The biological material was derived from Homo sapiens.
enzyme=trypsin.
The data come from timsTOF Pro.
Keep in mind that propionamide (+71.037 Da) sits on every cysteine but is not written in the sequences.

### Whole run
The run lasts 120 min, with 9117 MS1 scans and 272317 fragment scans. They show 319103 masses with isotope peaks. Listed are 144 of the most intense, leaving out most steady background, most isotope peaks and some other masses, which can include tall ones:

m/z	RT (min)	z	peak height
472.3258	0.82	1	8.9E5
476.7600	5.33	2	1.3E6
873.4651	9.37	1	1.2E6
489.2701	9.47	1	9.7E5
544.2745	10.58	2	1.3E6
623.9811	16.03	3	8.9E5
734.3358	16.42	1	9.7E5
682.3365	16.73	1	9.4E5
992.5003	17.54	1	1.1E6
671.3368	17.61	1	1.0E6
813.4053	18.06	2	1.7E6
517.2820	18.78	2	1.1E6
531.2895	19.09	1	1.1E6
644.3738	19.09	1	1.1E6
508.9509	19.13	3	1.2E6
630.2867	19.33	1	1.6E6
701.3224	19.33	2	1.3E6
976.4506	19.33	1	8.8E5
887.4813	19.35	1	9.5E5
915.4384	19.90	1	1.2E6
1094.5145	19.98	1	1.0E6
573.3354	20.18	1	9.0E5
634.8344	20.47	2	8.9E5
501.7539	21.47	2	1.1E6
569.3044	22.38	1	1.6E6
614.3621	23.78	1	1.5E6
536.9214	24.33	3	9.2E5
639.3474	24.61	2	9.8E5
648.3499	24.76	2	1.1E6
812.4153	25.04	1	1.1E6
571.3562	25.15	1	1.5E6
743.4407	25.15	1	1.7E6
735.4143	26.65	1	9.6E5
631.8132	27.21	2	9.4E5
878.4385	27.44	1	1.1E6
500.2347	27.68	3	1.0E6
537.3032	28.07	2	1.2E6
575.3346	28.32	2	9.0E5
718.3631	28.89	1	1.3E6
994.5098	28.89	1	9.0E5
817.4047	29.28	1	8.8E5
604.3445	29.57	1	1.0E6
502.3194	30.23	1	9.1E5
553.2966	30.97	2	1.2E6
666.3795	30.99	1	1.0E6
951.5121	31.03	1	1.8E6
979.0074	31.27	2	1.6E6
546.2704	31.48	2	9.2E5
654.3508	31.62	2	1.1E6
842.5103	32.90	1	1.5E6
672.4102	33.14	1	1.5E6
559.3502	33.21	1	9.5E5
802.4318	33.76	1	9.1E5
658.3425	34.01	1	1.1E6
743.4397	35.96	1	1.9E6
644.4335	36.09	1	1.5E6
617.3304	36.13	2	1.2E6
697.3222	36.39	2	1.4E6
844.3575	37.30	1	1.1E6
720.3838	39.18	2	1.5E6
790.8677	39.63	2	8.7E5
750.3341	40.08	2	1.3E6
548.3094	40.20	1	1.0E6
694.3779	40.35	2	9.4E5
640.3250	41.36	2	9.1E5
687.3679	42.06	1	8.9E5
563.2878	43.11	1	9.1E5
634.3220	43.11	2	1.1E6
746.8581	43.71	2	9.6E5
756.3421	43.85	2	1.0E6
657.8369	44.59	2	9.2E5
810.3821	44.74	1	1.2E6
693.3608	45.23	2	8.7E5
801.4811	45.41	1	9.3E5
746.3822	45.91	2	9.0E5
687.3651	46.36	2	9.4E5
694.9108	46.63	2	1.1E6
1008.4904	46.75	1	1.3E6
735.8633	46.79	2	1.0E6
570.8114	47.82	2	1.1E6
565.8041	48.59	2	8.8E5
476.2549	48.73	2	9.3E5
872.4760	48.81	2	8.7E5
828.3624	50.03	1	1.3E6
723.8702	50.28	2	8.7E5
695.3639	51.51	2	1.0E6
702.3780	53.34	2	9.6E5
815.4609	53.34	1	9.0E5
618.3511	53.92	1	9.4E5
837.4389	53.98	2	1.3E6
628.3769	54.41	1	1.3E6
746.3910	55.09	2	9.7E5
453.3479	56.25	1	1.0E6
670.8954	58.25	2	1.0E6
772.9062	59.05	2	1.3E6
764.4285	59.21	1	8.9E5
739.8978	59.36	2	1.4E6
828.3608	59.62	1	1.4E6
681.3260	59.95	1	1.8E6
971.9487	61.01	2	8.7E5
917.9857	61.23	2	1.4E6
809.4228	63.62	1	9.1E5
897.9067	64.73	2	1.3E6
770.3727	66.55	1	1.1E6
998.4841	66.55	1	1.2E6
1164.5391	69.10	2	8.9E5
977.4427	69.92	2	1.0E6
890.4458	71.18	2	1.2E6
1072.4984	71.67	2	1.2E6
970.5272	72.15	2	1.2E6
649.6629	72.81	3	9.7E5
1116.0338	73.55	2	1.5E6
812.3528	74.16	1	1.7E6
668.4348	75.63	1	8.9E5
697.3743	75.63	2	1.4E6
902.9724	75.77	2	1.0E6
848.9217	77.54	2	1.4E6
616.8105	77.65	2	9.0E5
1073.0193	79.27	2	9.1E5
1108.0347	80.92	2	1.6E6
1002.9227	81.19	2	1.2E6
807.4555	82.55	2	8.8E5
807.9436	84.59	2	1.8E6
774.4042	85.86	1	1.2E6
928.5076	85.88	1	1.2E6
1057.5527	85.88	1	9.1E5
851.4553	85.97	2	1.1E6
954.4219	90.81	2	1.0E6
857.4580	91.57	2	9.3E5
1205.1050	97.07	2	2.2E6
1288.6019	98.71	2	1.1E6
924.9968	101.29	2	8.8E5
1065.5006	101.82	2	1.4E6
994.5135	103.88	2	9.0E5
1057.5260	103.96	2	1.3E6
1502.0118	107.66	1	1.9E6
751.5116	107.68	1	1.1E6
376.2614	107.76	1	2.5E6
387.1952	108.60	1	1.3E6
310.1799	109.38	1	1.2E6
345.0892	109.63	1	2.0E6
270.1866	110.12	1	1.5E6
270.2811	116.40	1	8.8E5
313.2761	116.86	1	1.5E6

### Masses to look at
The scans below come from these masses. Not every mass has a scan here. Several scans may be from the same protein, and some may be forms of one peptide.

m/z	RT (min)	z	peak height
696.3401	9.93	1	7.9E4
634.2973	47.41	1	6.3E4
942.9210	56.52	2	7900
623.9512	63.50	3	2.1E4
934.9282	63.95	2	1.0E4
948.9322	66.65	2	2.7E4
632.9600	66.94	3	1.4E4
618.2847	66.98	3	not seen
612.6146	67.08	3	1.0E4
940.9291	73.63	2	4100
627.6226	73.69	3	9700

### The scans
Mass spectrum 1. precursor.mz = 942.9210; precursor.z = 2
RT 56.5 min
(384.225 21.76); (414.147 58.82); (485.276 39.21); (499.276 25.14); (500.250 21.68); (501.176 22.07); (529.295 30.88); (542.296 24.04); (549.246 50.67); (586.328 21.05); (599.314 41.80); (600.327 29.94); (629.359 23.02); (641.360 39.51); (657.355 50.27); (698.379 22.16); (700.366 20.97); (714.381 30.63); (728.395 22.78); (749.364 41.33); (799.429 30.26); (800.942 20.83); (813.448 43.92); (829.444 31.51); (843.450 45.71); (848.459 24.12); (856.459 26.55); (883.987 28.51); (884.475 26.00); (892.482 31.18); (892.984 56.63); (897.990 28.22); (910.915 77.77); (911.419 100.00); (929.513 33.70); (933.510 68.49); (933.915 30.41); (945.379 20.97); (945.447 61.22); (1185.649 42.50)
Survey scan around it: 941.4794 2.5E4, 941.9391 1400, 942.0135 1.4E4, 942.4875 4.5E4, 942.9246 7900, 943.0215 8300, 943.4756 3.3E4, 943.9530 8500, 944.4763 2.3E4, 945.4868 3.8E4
Suggested sequence: M(+15.99)HESLM(+15.99)LFDSICNNK, 0.90
Source protein: Guanine nucleotide-binding protein G(o) subunit alpha (GNAO1, P09471)
Labelled peaks: 549.246 -> y4, 749.364 -> y6, 414.147 -> b3, 501.176 -> b4, 910.915 -> precursor-CH4SO^2, 933.915 -> precursor-H2O^2, 911.419 -> precursor-CH4SO^2 iso1

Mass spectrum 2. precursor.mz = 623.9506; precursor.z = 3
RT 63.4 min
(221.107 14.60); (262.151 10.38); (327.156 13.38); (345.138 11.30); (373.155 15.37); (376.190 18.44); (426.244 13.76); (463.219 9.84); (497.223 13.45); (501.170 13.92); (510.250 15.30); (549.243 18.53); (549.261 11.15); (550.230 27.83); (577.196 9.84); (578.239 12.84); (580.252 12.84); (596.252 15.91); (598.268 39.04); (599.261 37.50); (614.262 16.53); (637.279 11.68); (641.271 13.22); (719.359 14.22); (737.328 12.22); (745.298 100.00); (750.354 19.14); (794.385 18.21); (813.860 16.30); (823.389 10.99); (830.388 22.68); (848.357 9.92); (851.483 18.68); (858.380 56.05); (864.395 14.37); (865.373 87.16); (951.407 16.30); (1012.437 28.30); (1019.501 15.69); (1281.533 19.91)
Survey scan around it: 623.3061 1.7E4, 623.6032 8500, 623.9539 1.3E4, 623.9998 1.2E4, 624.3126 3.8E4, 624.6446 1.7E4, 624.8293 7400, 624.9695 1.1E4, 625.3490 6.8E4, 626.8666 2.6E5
Suggested sequence: M(+15.99)HESLMLFDSICN(+0.98)NK, 0.85; MHESLM(+15.99)LFDSICNN(+0.98)K, 0.05
The fragments leave the site open.
Source protein: Guanine nucleotide-binding protein G(o) subunit alpha (GNAO1, P09471)
Labelled peaks, taking the likeliest candidate: 376.190 -> y3, 550.230 -> y4, 750.354 -> y6, 865.373 -> y7, 1012.437 -> y8, 501.170 -> b4, 614.262 -> b5, 745.298 -> b6, 373.155 -> b6^2, 858.380 -> b7, 848.357 -> y7-NH3, 596.252 -> b5-H2O, 794.385 -> b7-CH4SO, 830.388 -> a7, 463.219 -> int LFDS

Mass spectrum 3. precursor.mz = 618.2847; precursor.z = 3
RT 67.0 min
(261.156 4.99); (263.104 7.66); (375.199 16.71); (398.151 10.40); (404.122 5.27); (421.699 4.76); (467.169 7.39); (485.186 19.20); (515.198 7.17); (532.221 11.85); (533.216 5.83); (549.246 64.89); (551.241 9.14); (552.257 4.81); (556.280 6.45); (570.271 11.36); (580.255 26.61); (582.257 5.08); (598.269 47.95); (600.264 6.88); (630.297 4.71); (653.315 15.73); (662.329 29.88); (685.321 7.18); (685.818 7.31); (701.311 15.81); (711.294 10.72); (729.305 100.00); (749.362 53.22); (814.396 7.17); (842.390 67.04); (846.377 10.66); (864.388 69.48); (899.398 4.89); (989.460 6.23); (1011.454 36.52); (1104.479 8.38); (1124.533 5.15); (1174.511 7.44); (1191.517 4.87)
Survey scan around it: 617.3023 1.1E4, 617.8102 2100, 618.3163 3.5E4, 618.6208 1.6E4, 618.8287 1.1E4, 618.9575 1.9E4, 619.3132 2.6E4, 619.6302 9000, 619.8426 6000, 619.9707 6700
Suggested sequence: MHESLMLFDSICNNK, 0.98
Source protein: Guanine nucleotide-binding protein G(o) subunit alpha (GNAO1, P09471)
Labelled peaks: 261.156 -> y2, 375.199 -> y3, 549.246 -> y4, 662.329 -> y5, 749.362 -> y6, 864.388 -> y7, 1011.454 -> y8, 1124.533 -> y9, 398.151 -> b3, 485.186 -> b4, 598.269 -> b5, 729.305 -> b6, 842.390 -> b7, 421.699 -> b7^2, 989.460 -> b8, 1104.479 -> b9, 1191.517 -> b10, 532.221 -> y4-NH3, 846.377 -> y7-H2O, 467.169 -> b4-H2O, 580.255 -> b5-H2O, 711.294 -> b6-H2O, 570.271 -> a5, 701.311 -> a6, 814.396 -> a7, 263.104 -> int FD

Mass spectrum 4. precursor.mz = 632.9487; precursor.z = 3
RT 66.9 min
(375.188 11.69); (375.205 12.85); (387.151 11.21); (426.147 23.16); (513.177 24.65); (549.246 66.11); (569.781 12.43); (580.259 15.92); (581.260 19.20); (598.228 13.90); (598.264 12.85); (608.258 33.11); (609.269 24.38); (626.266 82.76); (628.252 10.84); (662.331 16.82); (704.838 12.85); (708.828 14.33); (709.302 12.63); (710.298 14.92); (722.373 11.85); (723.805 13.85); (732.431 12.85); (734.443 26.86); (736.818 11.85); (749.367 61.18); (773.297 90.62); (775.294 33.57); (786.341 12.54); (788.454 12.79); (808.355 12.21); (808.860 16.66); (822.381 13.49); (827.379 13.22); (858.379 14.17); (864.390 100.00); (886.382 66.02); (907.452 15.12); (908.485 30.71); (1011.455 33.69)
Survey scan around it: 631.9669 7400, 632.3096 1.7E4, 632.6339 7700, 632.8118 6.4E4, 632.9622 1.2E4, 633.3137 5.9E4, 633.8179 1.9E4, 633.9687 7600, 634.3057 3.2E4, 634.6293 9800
Compared with scan 1, this peptide measures about 12.00 Da heavier. Recurring here: scan 1's y4 and y6. Moved by the same mass: that scan's b3 to 426.147, b4 to 513.177.
Suggested sequence: (+27.99)-MHESLM(+15.99)LFDSICNNK, 0.90
Source protein: Guanine nucleotide-binding protein G(o) subunit alpha (GNAO1, P09471)
Labelled peaks: 375.205 -> y3, 549.246 -> y4, 662.331 -> y5, 749.367 -> y6, 375.188 -> y6^2, 864.390 -> y7, 1011.455 -> y8, 426.147 -> b3, 513.177 -> b4, 626.266 -> b5, 773.297 -> b6, 387.151 -> b6^2, 886.382 -> b7, 608.258 -> b5-H2O, 709.302 -> b6-CH4SO, 822.381 -> b7-CH4SO, 598.264 -> a5

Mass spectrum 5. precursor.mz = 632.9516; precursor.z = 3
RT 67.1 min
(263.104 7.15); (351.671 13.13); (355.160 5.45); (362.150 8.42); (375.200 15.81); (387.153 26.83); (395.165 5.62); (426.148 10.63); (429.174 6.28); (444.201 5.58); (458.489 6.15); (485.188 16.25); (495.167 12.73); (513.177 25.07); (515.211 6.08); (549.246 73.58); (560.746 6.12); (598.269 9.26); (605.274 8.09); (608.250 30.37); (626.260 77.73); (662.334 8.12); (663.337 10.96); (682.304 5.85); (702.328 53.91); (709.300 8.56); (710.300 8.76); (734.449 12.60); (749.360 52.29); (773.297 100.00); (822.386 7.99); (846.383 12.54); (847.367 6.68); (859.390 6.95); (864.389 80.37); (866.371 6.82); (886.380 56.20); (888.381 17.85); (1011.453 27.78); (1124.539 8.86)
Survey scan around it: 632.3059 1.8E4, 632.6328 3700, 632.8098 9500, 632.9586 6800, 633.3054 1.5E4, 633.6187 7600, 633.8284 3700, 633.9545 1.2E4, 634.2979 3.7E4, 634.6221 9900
Same precursor as scan 4 and at about the same time. Shared peaks include that scan's b6^2, b7, y3, y4, y5, y6, y7 and y8.
Suggested sequence: (+27.99)-MHESLM(+15.99)LFDSICNNK, 0.90
Source protein: Guanine nucleotide-binding protein G(o) subunit alpha (GNAO1, P09471)
Labelled peaks: 375.200 -> y3, 549.246 -> y4, 662.334 -> y5, 749.360 -> y6, 864.389 -> y7, 1011.453 -> y8, 1124.539 -> y9, 426.148 -> b3, 513.177 -> b4, 626.260 -> b5, 773.297 -> b6, 387.153 -> b6^2, 886.380 -> b7, 846.383 -> y7-H2O, 847.367 -> y7-NH3, 495.167 -> b4-H2O, 608.250 -> b5-H2O, 709.300 -> b6-CH4SO, 822.386 -> b7-CH4SO, 598.269 -> a5, 263.104 -> int FD

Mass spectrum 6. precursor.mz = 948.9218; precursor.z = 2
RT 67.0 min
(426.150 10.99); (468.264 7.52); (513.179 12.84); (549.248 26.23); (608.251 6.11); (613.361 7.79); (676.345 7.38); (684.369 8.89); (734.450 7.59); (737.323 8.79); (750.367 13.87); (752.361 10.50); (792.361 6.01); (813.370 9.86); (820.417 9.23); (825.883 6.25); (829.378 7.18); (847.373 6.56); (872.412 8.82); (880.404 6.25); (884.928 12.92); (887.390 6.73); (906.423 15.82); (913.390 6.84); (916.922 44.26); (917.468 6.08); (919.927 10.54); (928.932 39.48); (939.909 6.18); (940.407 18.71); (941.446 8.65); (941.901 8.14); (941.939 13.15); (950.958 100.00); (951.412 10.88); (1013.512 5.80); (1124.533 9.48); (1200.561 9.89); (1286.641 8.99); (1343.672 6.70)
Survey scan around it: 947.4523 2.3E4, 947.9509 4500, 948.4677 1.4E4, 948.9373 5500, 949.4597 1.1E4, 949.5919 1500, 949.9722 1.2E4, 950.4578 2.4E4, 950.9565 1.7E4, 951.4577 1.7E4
Suggested sequence: (+27.99)-MHESLM(+15.99)LFDSICNNK, 0.35
Source protein: Guanine nucleotide-binding protein G(o) subunit alpha (GNAO1, P09471), if the peptide is right
Labelled peaks: 549.248 -> y4, 1124.533 -> y9, 426.150 -> b3, 513.179 -> b4, 847.373 -> y7-NH3, 792.361 -> y13-NH3^2, 608.251 -> b5-H2O, 916.922 -> precursor-CH4SO^2, 939.909 -> precursor-H2O^2, 940.407 -> precursor-NH3^2

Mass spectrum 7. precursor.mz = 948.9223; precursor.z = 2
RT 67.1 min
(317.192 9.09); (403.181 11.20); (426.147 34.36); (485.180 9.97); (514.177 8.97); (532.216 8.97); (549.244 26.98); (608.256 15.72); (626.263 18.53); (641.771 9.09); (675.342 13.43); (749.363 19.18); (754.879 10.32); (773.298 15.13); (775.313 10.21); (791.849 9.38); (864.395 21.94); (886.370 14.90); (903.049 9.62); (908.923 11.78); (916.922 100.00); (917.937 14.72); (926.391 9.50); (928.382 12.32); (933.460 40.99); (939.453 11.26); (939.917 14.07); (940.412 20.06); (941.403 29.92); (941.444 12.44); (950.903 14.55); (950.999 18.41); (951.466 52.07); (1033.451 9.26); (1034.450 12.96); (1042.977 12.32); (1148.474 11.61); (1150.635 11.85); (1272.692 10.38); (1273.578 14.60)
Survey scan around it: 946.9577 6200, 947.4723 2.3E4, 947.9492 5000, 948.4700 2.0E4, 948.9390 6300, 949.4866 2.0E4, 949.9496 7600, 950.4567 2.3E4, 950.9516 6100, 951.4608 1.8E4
The same neutral mass as scan 5, at another charge and at about the same time. The peaks in common include scan 5's b3, b5, b6, b7, y4, y6 and y7.
Suggested sequence: (+27.99)-MHESLM(+15.99)LFDSICNNK, 0.85
Source protein: Guanine nucleotide-binding protein G(o) subunit alpha (GNAO1, P09471)
Labelled peaks: 549.244 -> y4, 749.363 -> y6, 864.395 -> y7, 426.147 -> b3, 626.263 -> b5, 773.298 -> b6, 886.370 -> b7, 1033.451 -> b8, 1148.474 -> b9, 532.216 -> y4-NH3, 608.256 -> b5-H2O, 916.922 -> precursor-CH4SO^2, 939.917 -> precursor-H2O^2, 940.412 -> precursor-NH3^2

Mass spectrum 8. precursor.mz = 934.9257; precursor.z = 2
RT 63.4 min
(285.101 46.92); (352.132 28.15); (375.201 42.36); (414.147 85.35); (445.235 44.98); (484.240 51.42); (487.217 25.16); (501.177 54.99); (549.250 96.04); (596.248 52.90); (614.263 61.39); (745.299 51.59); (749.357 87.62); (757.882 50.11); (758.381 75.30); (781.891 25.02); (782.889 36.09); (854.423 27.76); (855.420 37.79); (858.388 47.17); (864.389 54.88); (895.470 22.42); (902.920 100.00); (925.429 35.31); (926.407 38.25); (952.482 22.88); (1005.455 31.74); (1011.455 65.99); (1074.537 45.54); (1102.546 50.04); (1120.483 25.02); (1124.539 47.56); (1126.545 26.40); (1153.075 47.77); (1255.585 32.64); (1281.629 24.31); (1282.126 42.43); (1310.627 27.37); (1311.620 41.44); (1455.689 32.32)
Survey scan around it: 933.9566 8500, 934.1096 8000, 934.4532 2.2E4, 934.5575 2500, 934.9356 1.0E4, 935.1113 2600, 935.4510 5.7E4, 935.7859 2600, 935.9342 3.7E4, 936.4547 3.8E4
Compared with scan 1, the neutral mass is about 15.99 Da lighter. Recurring here: that scan's b3, b4, y4 and y6.
Suggested sequence: M(+15.99)HESLMLFDSICNNK, 0.99
Source protein: Guanine nucleotide-binding protein G(o) subunit alpha (GNAO1, P09471)
Labelled peaks: 375.201 -> y3, 549.250 -> y4, 749.357 -> y6, 864.389 -> y7, 1011.455 -> y8, 1124.539 -> y9, 1255.585 -> y10, 1455.689 -> y12, 285.101 -> b2, 414.147 -> b3, 501.177 -> b4, 614.263 -> b5, 745.299 -> b6, 858.388 -> b7, 1005.455 -> b8, 1120.483 -> b9, 596.248 -> b5-H2O, 902.920 -> precursor-CH4SO^2, 926.407 -> precursor-NH3^2

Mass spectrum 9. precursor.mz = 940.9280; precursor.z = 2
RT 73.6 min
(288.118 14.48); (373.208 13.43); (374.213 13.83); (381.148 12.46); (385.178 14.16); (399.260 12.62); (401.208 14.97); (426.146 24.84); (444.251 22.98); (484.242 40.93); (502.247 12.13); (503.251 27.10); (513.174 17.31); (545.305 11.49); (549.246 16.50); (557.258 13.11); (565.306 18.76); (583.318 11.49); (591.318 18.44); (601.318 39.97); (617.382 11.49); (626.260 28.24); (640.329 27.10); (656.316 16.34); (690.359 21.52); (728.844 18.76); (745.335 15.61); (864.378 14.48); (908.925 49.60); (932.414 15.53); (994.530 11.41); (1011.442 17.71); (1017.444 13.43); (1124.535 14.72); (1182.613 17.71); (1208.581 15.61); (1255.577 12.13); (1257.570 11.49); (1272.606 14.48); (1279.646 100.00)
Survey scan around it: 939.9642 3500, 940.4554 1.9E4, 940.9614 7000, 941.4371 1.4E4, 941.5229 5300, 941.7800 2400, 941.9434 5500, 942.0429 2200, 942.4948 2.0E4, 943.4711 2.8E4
Compared with scan 4, this peptide measures about 15.98 Da lighter. Recurring here: scan 4's b3, b4, b5, y4, y7 and y8.
Suggested sequence: (+27.99)-MHESLMLFDSICNNK, 0.80
Source protein: Guanine nucleotide-binding protein G(o) subunit alpha (GNAO1, P09471), if the peptide is right
Labelled peaks: 549.246 -> y4, 864.378 -> y7, 1011.442 -> y8, 1124.535 -> y9, 1255.577 -> y10, 426.146 -> b3, 513.174 -> b4, 626.260 -> b5, 1017.444 -> b8, 932.414 -> precursor-NH3^2

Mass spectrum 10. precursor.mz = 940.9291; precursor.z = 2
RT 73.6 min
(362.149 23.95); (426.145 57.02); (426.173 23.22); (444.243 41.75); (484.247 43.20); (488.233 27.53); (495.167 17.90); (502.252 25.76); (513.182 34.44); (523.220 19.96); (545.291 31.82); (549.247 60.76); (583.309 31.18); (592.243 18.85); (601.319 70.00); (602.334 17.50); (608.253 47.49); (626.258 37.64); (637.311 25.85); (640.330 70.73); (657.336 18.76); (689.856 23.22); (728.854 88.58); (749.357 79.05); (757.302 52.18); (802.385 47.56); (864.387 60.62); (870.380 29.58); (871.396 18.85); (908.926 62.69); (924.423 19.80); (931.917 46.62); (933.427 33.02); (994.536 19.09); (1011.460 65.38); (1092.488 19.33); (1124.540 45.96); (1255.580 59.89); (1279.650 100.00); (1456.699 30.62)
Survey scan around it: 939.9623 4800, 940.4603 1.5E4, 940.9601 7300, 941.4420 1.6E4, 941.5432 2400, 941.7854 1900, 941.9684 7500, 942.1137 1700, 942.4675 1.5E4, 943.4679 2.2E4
Relative to scan 4, the neutral mass is about 15.98 Da lighter. Recurring here: that scan's b3, b4, b5, y4, y6, y7 and y8. Moved by the same mass: scan 4's b6 to 757.302.
Suggested sequence: (+27.99)-MHESLMLFDSICNNK, 0.85
Source protein: Guanine nucleotide-binding protein G(o) subunit alpha (GNAO1, P09471)
Labelled peaks: 549.247 -> y4, 749.357 -> y6, 864.387 -> y7, 1011.460 -> y8, 1124.540 -> y9, 1255.580 -> y10, 426.145 -> b3, 513.182 -> b4, 626.258 -> b5, 757.302 -> b6, 870.380 -> b7, 495.167 -> b4-H2O, 608.253 -> b5-H2O, 931.917 -> precursor-H2O^2

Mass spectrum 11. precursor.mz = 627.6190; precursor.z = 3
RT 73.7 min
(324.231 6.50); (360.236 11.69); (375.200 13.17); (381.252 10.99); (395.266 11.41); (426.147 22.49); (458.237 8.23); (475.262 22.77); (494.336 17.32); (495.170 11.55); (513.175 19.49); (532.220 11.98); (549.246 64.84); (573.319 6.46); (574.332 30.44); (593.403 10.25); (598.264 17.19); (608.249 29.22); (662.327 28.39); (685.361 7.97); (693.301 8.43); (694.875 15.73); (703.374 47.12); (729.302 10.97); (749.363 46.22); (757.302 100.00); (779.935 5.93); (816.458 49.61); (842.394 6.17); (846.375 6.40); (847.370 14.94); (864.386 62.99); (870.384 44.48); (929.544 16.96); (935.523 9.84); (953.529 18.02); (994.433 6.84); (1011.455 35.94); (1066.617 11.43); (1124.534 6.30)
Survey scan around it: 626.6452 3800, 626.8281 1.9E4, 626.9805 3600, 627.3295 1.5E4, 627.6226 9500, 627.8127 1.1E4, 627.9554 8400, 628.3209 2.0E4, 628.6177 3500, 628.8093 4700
The same neutral mass as scan 10, at another charge and at about the same time. Recurring here: scan 10's b4, b6, b7, y4, y6, y7, y8 and y9.
Suggested sequence: (+27.99)-MHESLMLFDSICNNK, 0.85
Source protein: Guanine nucleotide-binding protein G(o) subunit alpha (GNAO1, P09471)
Labelled peaks: 375.200 -> y3, 549.246 -> y4, 662.327 -> y5, 749.363 -> y6, 864.386 -> y7, 1011.455 -> y8, 1124.534 -> y9, 426.147 -> b3, 513.175 -> b4, 757.302 -> b6, 870.384 -> b7, 532.220 -> y4-NH3, 846.375 -> y7-H2O, 847.370 -> y7-NH3, 994.433 -> y8-NH3, 495.170 -> b4-H2O, 608.249 -> b5-H2O, 729.302 -> a6, 842.394 -> a7

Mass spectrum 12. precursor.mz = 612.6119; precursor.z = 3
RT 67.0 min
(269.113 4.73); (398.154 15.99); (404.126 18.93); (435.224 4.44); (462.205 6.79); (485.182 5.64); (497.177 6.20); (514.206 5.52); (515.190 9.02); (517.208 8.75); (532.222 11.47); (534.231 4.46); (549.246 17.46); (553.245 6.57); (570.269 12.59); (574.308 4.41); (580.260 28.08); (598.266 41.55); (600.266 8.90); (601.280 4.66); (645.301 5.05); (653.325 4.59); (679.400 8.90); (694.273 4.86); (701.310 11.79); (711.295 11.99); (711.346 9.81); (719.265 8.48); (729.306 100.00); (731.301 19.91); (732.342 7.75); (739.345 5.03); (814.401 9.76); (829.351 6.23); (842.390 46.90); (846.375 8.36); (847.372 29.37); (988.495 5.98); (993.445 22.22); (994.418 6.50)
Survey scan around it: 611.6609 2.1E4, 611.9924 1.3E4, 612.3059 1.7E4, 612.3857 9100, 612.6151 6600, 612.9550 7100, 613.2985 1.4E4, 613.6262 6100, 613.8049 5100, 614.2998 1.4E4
Suggested sequence: not identified

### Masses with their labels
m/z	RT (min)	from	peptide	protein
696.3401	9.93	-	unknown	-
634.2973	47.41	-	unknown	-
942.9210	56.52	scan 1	M(+15.99)HESLM(+15.99)LFDSICNNK	GNAO1
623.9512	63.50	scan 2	M(+15.99)HESLMLFDSICN(+0.98)NK (site uncertain)	GNAO1
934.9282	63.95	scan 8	M(+15.99)HESLMLFDSICNNK	GNAO1
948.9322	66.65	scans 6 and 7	(+27.99)-MHESLM(+15.99)LFDSICNNK	GNAO1
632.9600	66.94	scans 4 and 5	(+27.99)-MHESLM(+15.99)LFDSICNNK	GNAO1
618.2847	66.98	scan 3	MHESLMLFDSICNNK	GNAO1
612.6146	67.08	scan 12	unknown	-
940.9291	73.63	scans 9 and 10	(+27.99)-MHESLMLFDSICNNK	GNAO1
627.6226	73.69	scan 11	(+27.99)-MHESLMLFDSICNNK	GNAO1